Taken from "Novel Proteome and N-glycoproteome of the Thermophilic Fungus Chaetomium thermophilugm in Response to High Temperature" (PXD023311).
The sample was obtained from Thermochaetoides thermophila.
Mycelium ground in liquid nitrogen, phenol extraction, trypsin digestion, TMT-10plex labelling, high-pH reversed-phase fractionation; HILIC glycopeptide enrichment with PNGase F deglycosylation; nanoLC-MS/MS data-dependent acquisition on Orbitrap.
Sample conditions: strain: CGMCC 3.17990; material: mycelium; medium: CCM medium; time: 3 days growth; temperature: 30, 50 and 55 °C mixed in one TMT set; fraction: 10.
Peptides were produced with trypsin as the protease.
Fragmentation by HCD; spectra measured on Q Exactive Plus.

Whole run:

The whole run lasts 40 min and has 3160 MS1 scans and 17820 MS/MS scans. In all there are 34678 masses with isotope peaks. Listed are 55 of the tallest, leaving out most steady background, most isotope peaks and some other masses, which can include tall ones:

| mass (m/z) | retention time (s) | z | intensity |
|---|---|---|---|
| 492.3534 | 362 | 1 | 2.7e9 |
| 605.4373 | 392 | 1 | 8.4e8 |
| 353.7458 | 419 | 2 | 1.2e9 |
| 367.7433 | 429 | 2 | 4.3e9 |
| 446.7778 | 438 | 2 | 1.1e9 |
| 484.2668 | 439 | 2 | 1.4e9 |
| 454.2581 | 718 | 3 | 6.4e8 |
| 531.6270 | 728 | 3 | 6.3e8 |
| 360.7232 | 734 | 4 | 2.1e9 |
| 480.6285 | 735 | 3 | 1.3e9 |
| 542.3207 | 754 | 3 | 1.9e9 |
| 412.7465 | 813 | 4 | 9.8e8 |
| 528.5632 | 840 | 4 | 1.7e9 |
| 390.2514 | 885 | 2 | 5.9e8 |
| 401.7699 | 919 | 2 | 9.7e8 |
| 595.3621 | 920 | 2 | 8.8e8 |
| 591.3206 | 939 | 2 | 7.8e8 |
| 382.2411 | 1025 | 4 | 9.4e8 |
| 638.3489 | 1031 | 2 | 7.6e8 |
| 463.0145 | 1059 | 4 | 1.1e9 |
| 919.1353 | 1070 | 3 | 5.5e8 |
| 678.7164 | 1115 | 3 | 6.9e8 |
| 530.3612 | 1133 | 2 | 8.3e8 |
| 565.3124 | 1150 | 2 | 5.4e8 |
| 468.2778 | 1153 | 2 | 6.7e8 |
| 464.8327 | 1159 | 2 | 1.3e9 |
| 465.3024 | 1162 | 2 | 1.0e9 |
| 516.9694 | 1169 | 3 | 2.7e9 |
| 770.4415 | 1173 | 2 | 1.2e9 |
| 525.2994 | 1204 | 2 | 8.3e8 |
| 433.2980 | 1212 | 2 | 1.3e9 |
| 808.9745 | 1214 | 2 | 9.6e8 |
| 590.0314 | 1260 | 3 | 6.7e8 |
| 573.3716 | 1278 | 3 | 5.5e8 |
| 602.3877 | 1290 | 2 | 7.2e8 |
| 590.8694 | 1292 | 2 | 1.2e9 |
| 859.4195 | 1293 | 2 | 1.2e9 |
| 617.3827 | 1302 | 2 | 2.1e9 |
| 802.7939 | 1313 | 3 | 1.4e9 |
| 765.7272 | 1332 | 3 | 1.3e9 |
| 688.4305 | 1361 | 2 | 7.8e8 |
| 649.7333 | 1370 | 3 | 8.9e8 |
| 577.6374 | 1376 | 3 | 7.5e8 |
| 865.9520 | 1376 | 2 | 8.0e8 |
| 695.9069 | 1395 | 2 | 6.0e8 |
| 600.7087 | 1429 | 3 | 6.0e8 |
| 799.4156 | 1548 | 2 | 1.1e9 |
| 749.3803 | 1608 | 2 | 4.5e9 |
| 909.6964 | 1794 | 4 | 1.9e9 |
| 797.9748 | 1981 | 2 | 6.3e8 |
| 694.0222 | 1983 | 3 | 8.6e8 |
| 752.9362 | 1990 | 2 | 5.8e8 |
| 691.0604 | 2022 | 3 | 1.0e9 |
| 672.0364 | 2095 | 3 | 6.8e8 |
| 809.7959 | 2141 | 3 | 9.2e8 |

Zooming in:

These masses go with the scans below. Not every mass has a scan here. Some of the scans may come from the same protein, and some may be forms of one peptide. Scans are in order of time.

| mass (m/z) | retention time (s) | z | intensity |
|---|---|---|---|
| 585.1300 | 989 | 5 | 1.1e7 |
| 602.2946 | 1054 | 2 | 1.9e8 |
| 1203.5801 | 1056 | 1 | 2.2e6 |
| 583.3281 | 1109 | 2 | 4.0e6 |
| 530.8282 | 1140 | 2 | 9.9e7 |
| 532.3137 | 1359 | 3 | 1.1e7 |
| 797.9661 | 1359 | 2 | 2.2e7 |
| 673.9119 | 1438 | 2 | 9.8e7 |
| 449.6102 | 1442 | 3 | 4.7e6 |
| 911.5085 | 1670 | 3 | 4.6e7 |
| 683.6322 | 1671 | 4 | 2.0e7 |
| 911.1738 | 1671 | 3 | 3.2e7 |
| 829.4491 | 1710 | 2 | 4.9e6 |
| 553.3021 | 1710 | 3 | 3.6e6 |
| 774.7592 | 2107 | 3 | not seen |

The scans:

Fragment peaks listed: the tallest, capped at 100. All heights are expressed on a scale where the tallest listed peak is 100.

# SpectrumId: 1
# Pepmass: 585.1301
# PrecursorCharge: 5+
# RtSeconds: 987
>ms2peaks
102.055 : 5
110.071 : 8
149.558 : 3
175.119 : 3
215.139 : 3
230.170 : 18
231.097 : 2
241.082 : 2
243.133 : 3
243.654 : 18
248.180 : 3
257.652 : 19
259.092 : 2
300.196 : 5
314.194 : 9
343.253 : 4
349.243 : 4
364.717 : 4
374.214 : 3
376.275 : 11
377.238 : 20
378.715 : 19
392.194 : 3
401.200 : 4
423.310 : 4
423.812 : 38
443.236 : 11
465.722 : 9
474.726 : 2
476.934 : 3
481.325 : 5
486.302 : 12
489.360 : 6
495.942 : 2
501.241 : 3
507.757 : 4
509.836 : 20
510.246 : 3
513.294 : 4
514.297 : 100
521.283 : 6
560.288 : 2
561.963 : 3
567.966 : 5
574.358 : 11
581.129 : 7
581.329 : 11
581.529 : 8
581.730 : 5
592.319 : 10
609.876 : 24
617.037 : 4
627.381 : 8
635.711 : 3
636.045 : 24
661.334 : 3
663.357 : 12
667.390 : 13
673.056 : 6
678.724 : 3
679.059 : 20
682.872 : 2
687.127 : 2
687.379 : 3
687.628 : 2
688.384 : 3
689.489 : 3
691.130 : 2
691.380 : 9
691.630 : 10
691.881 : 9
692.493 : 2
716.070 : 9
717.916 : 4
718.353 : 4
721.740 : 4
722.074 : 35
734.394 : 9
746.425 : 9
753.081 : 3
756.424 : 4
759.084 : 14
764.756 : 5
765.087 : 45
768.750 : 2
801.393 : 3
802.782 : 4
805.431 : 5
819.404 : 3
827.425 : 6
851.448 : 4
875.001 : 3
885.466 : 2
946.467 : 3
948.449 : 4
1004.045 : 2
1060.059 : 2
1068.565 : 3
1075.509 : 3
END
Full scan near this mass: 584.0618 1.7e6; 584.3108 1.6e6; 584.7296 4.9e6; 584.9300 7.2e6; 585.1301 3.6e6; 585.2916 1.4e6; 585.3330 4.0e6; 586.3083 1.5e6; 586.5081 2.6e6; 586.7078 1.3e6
Candidates:
1. [TMT6plex]-FHIEEEGK[TMT6plex]GTDAEGN[Deamidated]K[TMT6plex]IK[TMT6plex] picked at isotope +2 - probable, 90%
Annotated peaks: {"102.055": "E immonium", "110.071": "H immonium", "215.139": "internal-IE-CO", "230.170": "tag ion", "231.097": "internal-EE-CO", "241.082": "internal-EE-H2O", "243.133": "internal-IE", "257.652": "b2²⁺", "259.092": "internal-EE", "314.194": "b3²⁺", "349.243": "a1", "376.275": "y1", "377.238": "b1", "378.715": "b4²⁺", "423.812": "y3²⁺", "443.236": "b5²⁺", "476.934": "b8³⁺", "481.325": "y4²⁺", "486.302": "a2", "489.360": "y2", "495.942": "b9³⁺", "507.757": "b6²⁺", "509.836": "y5²⁺", "514.297": "b2", "567.966": "b11³⁺", "574.358": "y6²⁺", "581.129": "p-H2O⁵⁺", "581.329": "p-NH3⁵⁺", "581.529": "p-NH3⁵⁺ 13C", "581.730": "p-NH3⁵⁺ 13C2", "609.876": "y7²⁺", "617.037": "y11³⁺", "627.381": "b3", "636.045": "y12³⁺", "667.390": "y8²⁺", "679.059": "y13³⁺", "717.916": "y9²⁺", "722.074": "y14³⁺", "746.425": "y10²⁺", "756.424": "b4", "765.087": "y15³⁺", "802.782": "y16³⁺", "851.448": "b11²⁺", "885.466": "b5"}

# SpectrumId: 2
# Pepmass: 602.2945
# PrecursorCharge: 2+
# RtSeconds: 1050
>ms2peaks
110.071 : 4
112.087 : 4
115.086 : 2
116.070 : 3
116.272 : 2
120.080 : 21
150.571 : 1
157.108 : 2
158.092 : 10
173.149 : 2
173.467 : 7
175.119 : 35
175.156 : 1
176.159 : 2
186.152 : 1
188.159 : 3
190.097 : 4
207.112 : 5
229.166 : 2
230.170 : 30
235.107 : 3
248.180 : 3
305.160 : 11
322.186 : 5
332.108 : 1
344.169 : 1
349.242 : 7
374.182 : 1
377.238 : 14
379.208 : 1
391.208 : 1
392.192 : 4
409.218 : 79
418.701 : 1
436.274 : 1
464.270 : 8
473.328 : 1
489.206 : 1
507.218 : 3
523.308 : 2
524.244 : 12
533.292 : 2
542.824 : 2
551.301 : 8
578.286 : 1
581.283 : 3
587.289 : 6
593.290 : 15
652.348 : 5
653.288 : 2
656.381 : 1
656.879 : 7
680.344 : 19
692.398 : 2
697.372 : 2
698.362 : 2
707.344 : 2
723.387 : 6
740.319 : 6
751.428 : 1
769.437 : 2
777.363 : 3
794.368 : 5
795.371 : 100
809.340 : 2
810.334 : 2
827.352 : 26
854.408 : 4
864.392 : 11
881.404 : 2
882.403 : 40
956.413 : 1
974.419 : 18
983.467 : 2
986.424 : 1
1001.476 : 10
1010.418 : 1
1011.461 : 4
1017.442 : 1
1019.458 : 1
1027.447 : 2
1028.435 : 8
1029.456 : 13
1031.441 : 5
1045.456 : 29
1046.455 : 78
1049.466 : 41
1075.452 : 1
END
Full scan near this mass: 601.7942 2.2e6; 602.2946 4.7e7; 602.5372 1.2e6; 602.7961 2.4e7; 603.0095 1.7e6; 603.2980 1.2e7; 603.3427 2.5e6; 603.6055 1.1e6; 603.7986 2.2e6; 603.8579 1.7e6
Candidates:
1. [TMT6plex]-FSSEDSFR - confident, 99%
Annotated peaks: {"112.087": "R-NH3 immonium", "120.080": "F immonium", "157.108": "y1-H2O", "158.092": "y1-NH3", "175.119": "y1", "207.112": "internal-SF-CO", "230.170": "tag ion", "235.107": "internal-SF", "305.160": "y2-NH3", "322.186": "y2", "332.108": "internal-SED", "349.242": "a1", "377.238": "b1", "391.208": "y3-H2O", "392.192": "y3-NH3", "409.218": "y3", "436.274": "a2", "464.270": "b2", "507.218": "y4-NH3", "523.308": "a3", "524.244": "y4", "533.292": "b3-H2O", "551.301": "b3", "593.290": "p-H2O²⁺", "652.348": "a4", "653.288": "y5", "680.344": "b4", "740.319": "y6", "777.363": "b5-H2O", "795.371": "b5", "809.340": "y7-H2O", "827.352": "y7", "854.408": "a6", "864.392": "b6-H2O", "882.403": "b6", "1011.461": "b7-H2O"}

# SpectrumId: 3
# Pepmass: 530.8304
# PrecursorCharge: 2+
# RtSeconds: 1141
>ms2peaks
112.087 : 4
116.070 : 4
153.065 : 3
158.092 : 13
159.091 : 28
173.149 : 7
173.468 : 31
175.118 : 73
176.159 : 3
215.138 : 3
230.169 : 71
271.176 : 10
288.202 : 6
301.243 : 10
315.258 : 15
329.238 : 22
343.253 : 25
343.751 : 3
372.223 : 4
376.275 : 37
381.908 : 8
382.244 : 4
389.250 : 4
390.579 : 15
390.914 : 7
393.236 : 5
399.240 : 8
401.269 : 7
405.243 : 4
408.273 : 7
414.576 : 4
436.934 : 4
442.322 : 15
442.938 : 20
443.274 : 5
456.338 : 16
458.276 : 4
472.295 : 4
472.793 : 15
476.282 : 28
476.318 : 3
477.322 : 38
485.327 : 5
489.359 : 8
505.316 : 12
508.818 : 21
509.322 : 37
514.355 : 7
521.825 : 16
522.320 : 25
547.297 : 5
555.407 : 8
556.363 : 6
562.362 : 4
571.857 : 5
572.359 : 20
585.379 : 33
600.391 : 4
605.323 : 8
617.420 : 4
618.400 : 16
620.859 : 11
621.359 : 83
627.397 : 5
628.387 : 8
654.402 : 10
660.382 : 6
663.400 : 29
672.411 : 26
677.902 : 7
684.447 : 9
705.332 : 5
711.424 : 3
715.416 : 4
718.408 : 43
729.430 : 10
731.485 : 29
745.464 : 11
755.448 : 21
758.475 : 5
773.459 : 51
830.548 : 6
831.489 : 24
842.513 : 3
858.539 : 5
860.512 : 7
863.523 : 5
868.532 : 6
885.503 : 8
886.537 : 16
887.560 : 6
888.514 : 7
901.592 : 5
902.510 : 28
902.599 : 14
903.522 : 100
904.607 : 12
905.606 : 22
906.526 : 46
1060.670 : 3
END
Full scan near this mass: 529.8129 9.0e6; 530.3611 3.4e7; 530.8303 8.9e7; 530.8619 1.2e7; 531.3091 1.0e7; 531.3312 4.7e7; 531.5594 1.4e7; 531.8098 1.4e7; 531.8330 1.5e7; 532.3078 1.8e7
Candidates:
1. [TMT6plex]-IIESTLR - confident, 99%
Annotated peaks: {"112.087": "R-NH3 immonium", "158.092": "y1-NH3", "175.118": "y1", "230.169": "tag ion", "271.176": "y2-NH3", "288.202": "y2", "315.258": "a1", "343.253": "b1", "372.223": "y3-NH3", "389.250": "y3", "456.338": "b2", "458.276": "y4-H2O", "476.282": "y4", "521.825": "p-H2O²⁺", "522.320": "p-NH3²⁺", "585.379": "b3", "605.323": "y5", "654.402": "b4-H2O", "672.411": "b4", "718.408": "y6", "745.464": "a5", "755.448": "b5-H2O", "773.459": "b5", "868.532": "b6-H2O", "886.537": "b6"}

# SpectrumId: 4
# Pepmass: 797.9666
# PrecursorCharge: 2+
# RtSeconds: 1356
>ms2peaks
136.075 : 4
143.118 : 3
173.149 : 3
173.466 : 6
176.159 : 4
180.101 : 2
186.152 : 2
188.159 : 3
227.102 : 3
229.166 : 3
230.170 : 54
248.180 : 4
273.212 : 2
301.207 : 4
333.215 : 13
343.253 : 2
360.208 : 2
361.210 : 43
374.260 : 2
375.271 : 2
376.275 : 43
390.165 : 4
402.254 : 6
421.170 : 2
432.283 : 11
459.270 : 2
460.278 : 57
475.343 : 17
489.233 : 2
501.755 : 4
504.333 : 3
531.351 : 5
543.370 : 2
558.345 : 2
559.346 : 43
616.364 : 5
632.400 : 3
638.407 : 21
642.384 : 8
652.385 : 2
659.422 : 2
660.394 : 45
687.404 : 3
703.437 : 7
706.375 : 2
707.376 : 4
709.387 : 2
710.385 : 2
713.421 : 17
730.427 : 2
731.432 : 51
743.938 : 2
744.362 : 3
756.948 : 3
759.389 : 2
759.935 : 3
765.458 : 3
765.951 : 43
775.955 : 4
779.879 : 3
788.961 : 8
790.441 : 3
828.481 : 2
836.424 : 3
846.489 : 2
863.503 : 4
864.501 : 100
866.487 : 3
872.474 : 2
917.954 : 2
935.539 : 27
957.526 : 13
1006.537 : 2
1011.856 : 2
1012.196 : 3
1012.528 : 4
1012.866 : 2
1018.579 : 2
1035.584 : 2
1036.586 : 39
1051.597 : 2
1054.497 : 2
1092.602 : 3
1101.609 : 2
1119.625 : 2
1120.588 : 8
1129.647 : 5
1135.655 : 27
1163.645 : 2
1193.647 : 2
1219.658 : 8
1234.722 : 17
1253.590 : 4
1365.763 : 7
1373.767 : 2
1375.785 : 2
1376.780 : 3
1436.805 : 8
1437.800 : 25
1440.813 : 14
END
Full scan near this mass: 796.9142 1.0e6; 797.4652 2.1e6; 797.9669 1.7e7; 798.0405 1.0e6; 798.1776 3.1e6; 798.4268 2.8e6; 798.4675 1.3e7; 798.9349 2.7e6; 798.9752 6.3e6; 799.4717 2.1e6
Candidates:
1. [TMT6plex]-MVVTAPEYVK[TMT6plex] - confident, 99%
Annotated peaks: {"136.075": "Y immonium", "227.102": "internal-PE", "230.170": "tag ion", "333.215": "a1", "361.210": "b1", "376.275": "y1", "390.165": "internal-PEY", "432.283": "a2", "459.270": "y6-H2O²⁺", "460.278": "b2", "475.343": "y2", "489.233": "internal-PEYV", "531.351": "a3", "559.346": "b3", "632.400": "a4", "638.407": "y3", "642.384": "b4-H2O", "660.394": "b4", "703.437": "a5", "713.421": "b5-H2O", "731.432": "b5", "788.961": "p-H2O²⁺", "828.481": "b6", "846.489": "y5-H2O", "864.501": "y5", "935.539": "y6", "957.526": "b7", "1018.579": "y7-H2O", "1036.586": "y7", "1120.588": "b8", "1135.655": "y8", "1219.658": "b9", "1234.722": "y9"}

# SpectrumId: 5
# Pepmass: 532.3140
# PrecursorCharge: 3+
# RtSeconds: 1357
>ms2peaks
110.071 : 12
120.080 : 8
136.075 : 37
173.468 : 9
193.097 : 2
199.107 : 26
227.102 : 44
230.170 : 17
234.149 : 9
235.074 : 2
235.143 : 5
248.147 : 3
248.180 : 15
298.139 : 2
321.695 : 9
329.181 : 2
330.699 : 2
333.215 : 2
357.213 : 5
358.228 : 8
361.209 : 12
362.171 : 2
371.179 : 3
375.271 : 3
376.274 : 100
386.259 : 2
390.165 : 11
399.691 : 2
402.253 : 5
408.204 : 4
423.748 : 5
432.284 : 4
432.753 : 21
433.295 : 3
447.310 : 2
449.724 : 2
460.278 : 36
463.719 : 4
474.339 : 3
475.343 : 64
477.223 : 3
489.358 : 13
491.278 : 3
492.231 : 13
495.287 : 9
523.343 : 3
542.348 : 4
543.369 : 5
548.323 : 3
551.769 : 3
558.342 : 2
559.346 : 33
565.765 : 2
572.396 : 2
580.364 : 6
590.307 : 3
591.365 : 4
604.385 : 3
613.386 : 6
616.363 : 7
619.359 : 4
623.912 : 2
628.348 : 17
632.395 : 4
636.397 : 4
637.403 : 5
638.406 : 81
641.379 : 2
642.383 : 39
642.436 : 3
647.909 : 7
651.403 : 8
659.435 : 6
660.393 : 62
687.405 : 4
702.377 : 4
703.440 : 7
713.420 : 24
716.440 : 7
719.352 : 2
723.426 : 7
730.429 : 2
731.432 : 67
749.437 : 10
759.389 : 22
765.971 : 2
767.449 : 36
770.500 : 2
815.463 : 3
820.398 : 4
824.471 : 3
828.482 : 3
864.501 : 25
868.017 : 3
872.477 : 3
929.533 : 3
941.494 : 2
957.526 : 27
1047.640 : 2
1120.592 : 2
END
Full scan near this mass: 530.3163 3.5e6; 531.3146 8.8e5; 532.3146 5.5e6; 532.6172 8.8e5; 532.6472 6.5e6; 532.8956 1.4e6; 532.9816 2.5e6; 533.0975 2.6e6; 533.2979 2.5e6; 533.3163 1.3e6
Same neutral mass as scan 4, in a different charge state and at about the same time. Recurring here: scan 4's b5, b6, b7, b8, y1, y2, y3 and y5.
Candidates:
1. [TMT6plex]-MVVTAPEYVK[TMT6plex] - confident, 99%
Annotated peaks: {"136.075": "Y immonium", "199.107": "internal-PE-CO", "227.102": "internal-PE", "230.170": "tag ion", "298.139": "internal-APE", "333.215": "a1", "361.209": "b1", "376.274": "y1", "390.165": "internal-PEY", "423.748": "y5-H2O²⁺", "432.284": "a2", "432.753": "y5²⁺", "460.278": "b2", "475.343": "y2", "559.346": "b3", "632.395": "a4", "638.406": "y3", "642.383": "b4-H2O", "660.393": "b4", "703.440": "a5", "713.420": "b5-H2O", "731.432": "b5", "749.437": "y4-H2O", "767.449": "y4", "828.482": "b6", "864.501": "y5", "929.533": "a7", "957.526": "b7", "1120.592": "b8"}

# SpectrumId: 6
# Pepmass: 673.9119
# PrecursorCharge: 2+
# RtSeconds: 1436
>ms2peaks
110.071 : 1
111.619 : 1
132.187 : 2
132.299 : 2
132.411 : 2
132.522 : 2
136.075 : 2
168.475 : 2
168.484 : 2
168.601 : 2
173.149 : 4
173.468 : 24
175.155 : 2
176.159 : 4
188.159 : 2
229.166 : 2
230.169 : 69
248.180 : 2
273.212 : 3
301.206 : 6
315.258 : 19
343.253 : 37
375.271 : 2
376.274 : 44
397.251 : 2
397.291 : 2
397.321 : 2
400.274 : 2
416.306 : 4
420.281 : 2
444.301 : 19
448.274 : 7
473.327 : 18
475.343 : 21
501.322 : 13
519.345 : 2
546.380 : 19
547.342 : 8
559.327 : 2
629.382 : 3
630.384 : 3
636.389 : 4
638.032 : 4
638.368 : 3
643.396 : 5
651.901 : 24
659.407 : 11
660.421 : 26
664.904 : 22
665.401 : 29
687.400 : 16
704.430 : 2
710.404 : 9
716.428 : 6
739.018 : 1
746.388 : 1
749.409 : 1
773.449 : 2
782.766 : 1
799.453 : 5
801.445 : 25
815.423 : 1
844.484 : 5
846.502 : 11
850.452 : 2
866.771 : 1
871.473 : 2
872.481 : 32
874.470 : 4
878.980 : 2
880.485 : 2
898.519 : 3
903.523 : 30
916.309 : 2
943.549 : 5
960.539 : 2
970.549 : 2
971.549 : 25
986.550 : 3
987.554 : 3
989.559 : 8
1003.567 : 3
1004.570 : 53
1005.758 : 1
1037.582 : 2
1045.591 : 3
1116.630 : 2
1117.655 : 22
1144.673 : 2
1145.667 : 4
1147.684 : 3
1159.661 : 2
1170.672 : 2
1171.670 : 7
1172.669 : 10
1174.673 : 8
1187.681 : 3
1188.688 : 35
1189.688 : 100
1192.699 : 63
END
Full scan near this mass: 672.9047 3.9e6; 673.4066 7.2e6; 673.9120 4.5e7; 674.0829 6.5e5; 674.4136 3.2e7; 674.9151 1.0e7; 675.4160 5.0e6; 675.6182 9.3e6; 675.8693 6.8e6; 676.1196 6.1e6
Candidates:
1. [TMT6plex]-LTGWNAVK[TMT6plex] - confident, 99%
Annotated peaks: {"230.169": "tag ion", "315.258": "a1", "343.253": "b1", "376.274": "y1", "416.306": "a2", "444.301": "b2", "473.327": "a3", "475.343": "y2", "501.322": "b3", "546.380": "y3", "643.396": "y4-NH3", "659.407": "a4", "660.421": "y4", "664.904": "p-H2O²⁺", "665.401": "p-NH3²⁺", "687.400": "b4", "773.449": "a5", "801.445": "b5", "844.484": "a6", "846.502": "y5", "872.481": "b6", "903.523": "y6", "943.549": "a7", "971.549": "b7", "986.550": "y7-H2O", "987.554": "y7-H2O 13C", "1004.570": "y7"}

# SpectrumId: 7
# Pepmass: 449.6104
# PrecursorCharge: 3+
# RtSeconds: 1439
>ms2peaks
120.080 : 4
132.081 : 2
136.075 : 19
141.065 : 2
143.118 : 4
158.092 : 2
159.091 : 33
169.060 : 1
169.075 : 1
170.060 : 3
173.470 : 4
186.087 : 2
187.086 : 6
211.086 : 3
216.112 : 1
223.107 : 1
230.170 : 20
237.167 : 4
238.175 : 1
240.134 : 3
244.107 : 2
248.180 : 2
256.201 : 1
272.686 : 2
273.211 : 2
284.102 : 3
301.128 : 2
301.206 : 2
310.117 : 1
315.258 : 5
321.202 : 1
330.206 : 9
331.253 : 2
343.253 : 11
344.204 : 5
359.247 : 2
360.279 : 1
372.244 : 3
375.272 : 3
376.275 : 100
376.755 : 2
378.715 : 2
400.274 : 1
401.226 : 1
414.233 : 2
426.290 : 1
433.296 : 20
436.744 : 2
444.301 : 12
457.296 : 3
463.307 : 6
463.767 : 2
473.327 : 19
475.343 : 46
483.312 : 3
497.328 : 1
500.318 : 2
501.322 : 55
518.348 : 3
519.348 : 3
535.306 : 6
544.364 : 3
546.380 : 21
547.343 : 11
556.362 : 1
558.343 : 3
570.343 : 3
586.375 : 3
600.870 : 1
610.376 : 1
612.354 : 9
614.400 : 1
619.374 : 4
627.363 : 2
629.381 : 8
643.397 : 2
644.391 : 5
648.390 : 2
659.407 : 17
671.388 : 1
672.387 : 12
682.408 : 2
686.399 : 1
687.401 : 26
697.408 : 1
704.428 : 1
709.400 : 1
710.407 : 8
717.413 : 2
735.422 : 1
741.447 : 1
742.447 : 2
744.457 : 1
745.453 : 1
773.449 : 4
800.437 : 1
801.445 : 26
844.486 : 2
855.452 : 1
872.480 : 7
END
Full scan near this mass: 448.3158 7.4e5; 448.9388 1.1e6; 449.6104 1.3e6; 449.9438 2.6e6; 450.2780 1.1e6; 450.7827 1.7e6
Same neutral mass as scan 6, at another charge and at about the same time. Recurring here: scan 6's b2, b3, b4, b5, b6, y1, y2 and y3.
Candidates:
1. [TMT6plex]-LTGWNAVK[TMT6plex] - confident, 99%
Annotated peaks: {"158.092": "internal-NA-CO", "159.091": "W immonium", "186.087": "internal-NA", "216.112": "internal-GW-CO", "230.170": "tag ion", "238.175": "y2²⁺", "244.107": "internal-GW", "301.128": "internal-WN", "315.258": "a1", "343.253": "b1", "359.247": "y1-NH3", "376.275": "y1", "426.290": "b2-H2O", "444.301": "b2", "473.327": "a3", "475.343": "y2", "483.312": "b3-H2O", "501.322": "b3", "546.380": "y3", "643.397": "y4-NH3", "659.407": "a4", "687.401": "b4", "773.449": "a5", "801.445": "b5", "844.486": "a6", "855.452": "b6-NH3", "872.480": "b6"}

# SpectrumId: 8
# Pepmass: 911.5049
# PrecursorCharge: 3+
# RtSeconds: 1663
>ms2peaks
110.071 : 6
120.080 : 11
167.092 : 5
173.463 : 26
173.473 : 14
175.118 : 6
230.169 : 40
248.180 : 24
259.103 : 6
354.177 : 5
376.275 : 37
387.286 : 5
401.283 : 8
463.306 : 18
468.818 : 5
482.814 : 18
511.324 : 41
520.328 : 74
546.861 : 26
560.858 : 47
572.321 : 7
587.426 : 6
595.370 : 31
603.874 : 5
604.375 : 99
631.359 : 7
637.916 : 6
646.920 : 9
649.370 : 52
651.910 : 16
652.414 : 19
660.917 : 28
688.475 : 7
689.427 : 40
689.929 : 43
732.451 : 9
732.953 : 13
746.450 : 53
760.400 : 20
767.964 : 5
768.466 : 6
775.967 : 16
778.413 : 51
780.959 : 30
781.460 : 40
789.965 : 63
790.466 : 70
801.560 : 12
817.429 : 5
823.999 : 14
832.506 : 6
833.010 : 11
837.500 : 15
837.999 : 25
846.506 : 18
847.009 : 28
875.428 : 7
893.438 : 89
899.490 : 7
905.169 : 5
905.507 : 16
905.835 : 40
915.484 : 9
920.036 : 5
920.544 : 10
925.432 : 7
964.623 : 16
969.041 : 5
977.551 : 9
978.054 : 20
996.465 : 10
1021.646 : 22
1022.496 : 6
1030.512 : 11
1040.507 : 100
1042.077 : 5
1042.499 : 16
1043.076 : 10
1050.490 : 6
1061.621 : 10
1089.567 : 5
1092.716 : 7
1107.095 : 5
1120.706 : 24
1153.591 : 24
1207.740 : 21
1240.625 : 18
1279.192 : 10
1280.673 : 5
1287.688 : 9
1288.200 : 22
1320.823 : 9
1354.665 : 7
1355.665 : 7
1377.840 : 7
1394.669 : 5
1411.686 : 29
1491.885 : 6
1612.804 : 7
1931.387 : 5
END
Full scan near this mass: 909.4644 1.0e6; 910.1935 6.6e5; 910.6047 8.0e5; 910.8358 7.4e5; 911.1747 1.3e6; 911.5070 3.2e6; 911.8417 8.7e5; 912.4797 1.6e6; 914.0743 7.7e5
Candidates:
1. [TMT6plex]-K[TMT6plex]TLYGVSIGNSLFDEEGSK[TMT6plex] picked at isotope +1 - confident, 99%
Annotated peaks: {"120.080": "F immonium", "230.169": "tag ion", "259.103": "internal-GNS", "376.275": "y1", "401.283": "b3²⁺", "463.306": "y2", "482.814": "b4²⁺", "511.324": "b5²⁺", "520.328": "y3", "560.858": "b6²⁺", "587.426": "b1", "595.370": "b7-H2O²⁺", "604.375": "b7²⁺", "631.359": "y4-H2O", "649.370": "y4", "651.910": "b8-H2O²⁺", "652.414": "b8-H2O²⁺ 13C", "660.917": "b8²⁺", "688.475": "b2", "689.427": "b9²⁺", "689.929": "b9²⁺ 13C", "746.450": "b10²⁺", "760.400": "y5-H2O", "778.413": "y5", "780.959": "b11-H2O²⁺", "781.460": "b11-H2O²⁺ 13C", "789.965": "b11²⁺", "790.466": "b11²⁺ 13C", "801.560": "b3", "837.500": "b12-H2O²⁺", "837.999": "b12-NH3²⁺", "846.506": "b12²⁺", "847.009": "b12²⁺ 13C", "875.428": "y6-H2O", "893.438": "y6", "905.169": "p-H2O³⁺", "905.507": "p-H2O³⁺ 13C", "905.835": "p-H2O³⁺ 13C2", "920.036": "b13²⁺", "920.544": "b13²⁺ 13C", "964.623": "b4", "969.041": "b14-NH3²⁺", "977.551": "b14²⁺", "978.054": "b14²⁺ 13C", "1021.646": "b5", "1022.496": "y7-H2O", "1040.507": "y7", "1042.077": "b15²⁺", "1092.716": "a6", "1120.706": "b6", "1153.591": "y8", "1207.740": "b7", "1240.625": "y9", "1320.823": "b8", "1354.665": "y10", "1355.665": "y10 13C", "1377.840": "b9", "1394.669": "y11-NH3", "1411.686": "y11", "1491.885": "b10"}

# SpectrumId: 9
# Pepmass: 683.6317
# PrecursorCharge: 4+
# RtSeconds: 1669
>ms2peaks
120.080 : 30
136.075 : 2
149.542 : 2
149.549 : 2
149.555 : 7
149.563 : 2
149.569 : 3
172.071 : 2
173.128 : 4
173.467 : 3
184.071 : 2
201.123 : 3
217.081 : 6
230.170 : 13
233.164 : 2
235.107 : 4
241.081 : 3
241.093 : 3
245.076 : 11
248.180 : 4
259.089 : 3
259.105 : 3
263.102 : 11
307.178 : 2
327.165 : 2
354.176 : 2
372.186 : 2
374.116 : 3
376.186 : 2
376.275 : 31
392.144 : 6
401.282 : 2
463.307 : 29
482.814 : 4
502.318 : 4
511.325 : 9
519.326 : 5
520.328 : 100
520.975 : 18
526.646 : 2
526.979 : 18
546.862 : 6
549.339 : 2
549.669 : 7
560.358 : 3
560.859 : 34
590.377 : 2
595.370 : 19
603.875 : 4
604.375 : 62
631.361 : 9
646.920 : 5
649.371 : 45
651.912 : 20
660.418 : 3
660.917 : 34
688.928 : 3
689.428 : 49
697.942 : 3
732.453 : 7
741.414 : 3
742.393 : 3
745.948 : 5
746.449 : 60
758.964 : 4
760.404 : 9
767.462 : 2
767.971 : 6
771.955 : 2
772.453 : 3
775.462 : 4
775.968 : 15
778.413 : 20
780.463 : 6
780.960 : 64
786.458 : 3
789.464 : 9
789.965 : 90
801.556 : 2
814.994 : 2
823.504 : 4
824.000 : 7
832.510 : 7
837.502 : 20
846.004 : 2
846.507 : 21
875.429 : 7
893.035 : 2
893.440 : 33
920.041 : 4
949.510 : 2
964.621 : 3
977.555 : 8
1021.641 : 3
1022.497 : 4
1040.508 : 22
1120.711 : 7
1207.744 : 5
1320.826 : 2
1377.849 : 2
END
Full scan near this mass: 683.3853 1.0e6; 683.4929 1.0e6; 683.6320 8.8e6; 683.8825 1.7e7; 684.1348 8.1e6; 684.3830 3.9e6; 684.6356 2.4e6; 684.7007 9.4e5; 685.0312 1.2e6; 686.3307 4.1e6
Candidates:
1. [TMT6plex]-K[TMT6plex]TLYGVSIGNSLFDEEGSK[TMT6plex] - confident, 99%
Annotated peaks: {"120.080": "F immonium", "136.075": "Y immonium", "172.071": "internal-GN", "173.128": "internal-SI-CO", "201.123": "internal-SI", "217.081": "internal-DE-CO", "230.170": "tag ion", "235.107": "internal-FD-CO", "241.093": "internal-GNS-H2O", "245.076": "internal-DE", "259.105": "internal-GNS", "263.102": "internal-FD", "372.186": "internal-SIGN", "374.116": "internal-DEE", "376.186": "internal-LFD", "376.275": "y1", "392.144": "internal-FDE", "401.282": "b3²⁺", "463.307": "y2", "482.814": "b4²⁺", "502.318": "y3-H2O", "511.325": "b5²⁺", "520.328": "y3", "560.859": "b6²⁺", "595.370": "b7-H2O²⁺", "604.375": "b7²⁺", "631.361": "y4-H2O", "649.371": "y4", "651.912": "b8-H2O²⁺", "660.917": "b8²⁺", "689.428": "b9²⁺", "746.449": "b10²⁺", "760.404": "y5-H2O", "778.413": "y5", "780.960": "b11-H2O²⁺", "789.965": "b11²⁺", "801.556": "b3", "837.502": "b12-H2O²⁺", "846.507": "b12²⁺", "875.429": "y6-H2O", "893.440": "y6", "920.041": "b13²⁺", "964.621": "b4", "977.555": "b14²⁺", "1021.641": "b5", "1022.497": "y7-H2O", "1040.508": "y7", "1120.711": "b6", "1207.744": "b7", "1320.826": "b8", "1377.849": "b9"}

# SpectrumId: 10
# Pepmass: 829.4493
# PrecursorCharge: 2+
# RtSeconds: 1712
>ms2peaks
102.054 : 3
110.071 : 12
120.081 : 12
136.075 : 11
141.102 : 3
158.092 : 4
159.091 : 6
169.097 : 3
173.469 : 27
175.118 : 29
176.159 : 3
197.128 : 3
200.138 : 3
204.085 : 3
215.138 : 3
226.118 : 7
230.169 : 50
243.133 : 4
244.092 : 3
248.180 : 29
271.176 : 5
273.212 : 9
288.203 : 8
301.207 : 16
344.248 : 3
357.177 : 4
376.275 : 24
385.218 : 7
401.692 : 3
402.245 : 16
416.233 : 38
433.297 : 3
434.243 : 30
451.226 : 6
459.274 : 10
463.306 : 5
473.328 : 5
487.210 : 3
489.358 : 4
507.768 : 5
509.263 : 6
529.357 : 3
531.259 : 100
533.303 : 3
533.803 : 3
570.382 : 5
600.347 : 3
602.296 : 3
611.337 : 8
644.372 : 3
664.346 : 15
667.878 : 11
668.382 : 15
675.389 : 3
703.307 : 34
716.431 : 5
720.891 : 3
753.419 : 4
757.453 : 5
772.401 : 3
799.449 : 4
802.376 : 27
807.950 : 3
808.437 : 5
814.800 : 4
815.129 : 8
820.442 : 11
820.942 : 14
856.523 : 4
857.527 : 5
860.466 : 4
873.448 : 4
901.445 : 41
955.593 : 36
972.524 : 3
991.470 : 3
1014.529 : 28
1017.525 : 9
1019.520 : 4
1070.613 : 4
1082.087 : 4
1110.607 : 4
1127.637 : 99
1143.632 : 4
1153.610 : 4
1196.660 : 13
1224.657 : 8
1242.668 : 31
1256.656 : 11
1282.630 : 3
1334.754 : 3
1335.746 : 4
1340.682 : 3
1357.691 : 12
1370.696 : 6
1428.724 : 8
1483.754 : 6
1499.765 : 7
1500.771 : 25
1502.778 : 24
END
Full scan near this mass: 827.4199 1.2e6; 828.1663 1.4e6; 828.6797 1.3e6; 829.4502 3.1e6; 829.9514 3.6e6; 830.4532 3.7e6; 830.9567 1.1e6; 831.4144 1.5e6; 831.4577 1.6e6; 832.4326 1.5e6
Candidates:
1. [TMT6plex]-ADN[Deamidated]GDVVLLENLR - confident, 99%
Annotated peaks: {"102.054": "E immonium", "158.092": "y1-NH3", "175.118": "y1", "215.138": "internal-LE-CO", "230.169": "tag ion", "243.133": "internal-LE", "244.092": "internal-EN", "271.176": "y2-NH3", "273.212": "a1", "288.203": "y2", "301.207": "b1", "357.177": "internal-LEN", "385.218": "y3-NH3", "402.245": "y3", "416.233": "b2", "531.259": "b3", "644.372": "y5", "703.307": "b5", "757.453": "y6", "802.376": "b6", "820.442": "p-H2O²⁺", "820.942": "p-NH3²⁺", "856.523": "y7", "873.448": "a7", "901.445": "b7", "955.593": "y8", "1014.529": "b8", "1070.613": "y9", "1127.637": "y10", "1224.657": "y11-H2O", "1242.668": "y11", "1256.656": "b10", "1357.691": "y12", "1370.696": "b11"}

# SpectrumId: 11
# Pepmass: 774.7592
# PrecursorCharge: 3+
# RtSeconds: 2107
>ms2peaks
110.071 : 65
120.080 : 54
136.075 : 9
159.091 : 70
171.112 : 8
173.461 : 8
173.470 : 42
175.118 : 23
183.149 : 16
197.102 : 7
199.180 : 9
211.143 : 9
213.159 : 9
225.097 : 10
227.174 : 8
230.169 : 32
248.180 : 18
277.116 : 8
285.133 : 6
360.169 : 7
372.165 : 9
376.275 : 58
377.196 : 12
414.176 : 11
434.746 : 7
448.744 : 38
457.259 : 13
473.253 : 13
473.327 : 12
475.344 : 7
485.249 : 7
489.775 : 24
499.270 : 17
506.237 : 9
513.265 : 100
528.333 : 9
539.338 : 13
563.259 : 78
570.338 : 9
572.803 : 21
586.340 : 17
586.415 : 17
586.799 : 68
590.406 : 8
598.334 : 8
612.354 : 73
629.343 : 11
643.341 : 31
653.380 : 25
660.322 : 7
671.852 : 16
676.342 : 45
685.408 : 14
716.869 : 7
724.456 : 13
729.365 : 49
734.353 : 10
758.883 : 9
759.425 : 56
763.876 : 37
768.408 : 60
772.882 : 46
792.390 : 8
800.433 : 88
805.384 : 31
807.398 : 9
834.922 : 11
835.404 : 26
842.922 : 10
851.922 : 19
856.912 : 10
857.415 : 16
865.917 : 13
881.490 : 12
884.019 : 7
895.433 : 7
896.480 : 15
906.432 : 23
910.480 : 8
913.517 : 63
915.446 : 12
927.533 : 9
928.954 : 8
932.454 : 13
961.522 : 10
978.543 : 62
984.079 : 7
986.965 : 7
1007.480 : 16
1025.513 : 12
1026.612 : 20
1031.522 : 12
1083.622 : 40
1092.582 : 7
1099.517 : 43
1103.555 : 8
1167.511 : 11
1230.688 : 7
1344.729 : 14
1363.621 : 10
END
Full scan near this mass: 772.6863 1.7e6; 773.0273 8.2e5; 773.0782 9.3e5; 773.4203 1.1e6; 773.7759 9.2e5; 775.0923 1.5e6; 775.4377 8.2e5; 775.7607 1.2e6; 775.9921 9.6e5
Candidates:
1. [TMT6plex]-QDIVDLLGFNPIDNYK[TMT6plex] - confident, 99%
Annotated peaks: {"120.080": "F immonium", "136.075": "Y immonium", "230.169": "tag ion", "376.275": "y1", "473.253": "b2", "489.775": "y6²⁺", "539.338": "y2", "586.340": "b3", "653.380": "y3", "685.408": "b4", "768.408": "y4", "800.433": "b5", "881.490": "y5", "913.517": "b6", "961.522": "y6-NH3", "978.543": "y6", "1083.622": "b8", "1092.582": "y7", "1230.688": "b9", "1344.729": "b10"}

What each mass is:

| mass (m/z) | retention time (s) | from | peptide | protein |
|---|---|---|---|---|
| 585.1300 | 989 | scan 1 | [TMT6plex]-FHIEEEGK[TMT6plex]GTDAEGN[Deamidated]K[TMT6plex]IK[TMT6plex] picked at isotope +2 | Phosphoglycerate kinase (G0S7X8) |
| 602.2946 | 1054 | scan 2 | [TMT6plex]-FSSEDSFR | homocitrate synthase (G0S969) |
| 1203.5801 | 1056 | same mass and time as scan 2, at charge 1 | [TMT6plex]-FSSEDSFR | homocitrate synthase (G0S969) |
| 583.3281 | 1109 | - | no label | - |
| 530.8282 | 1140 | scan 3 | [TMT6plex]-IIESTLR | homocitrate synthase (G0S969) |
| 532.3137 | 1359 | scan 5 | [TMT6plex]-MVVTAPEYVK[TMT6plex] | homocitrate synthase (G0S969) |
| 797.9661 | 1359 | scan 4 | [TMT6plex]-MVVTAPEYVK[TMT6plex] | homocitrate synthase (G0S969) |
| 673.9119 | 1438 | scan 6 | [TMT6plex]-LTGWNAVK[TMT6plex] | homocitrate synthase (G0S969) |
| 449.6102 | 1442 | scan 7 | [TMT6plex]-LTGWNAVK[TMT6plex] | homocitrate synthase (G0S969) |
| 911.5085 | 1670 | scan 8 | [TMT6plex]-K[TMT6plex]TLYGVSIGNSLFDEEGSK[TMT6plex] picked at isotope +1 | Phosphoglycerate kinase (G0S7X8) |
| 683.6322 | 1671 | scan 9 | [TMT6plex]-K[TMT6plex]TLYGVSIGNSLFDEEGSK[TMT6plex] | Phosphoglycerate kinase (G0S7X8) |
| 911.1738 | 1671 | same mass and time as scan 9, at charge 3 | [TMT6plex]-K[TMT6plex]TLYGVSIGNSLFDEEGSK[TMT6plex] | Phosphoglycerate kinase (G0S7X8) |
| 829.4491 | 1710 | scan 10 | [TMT6plex]-ADN[Deamidated]GDVVLLENLR | Phosphoglycerate kinase (G0S7X8) |
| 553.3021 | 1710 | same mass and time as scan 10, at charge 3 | [TMT6plex]-ADN[Deamidated]GDVVLLENLR | Phosphoglycerate kinase (G0S7X8) |
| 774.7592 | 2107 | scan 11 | [TMT6plex]-QDIVDLLGFNPIDNYK[TMT6plex] | Uncharacterized protein (G0SDL5) |

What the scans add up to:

- Scans 1, 8, 9 and 10: 3 peptides of Phosphoglycerate kinase (CTHT_0037370, G0S7X8, Chaetomium thermophilum). These scans cover residues 111-141 and 246-264 of its 418 residues.
- Scans 2, 3, 4, 5, 6 and 7: 4 peptides of homocitrate synthase (CTHT_0044760, G0S969, Chaetomium thermophilum). These scans cover residues 41-47, 168-175, 274-283 and 356-363 of its 437 residues.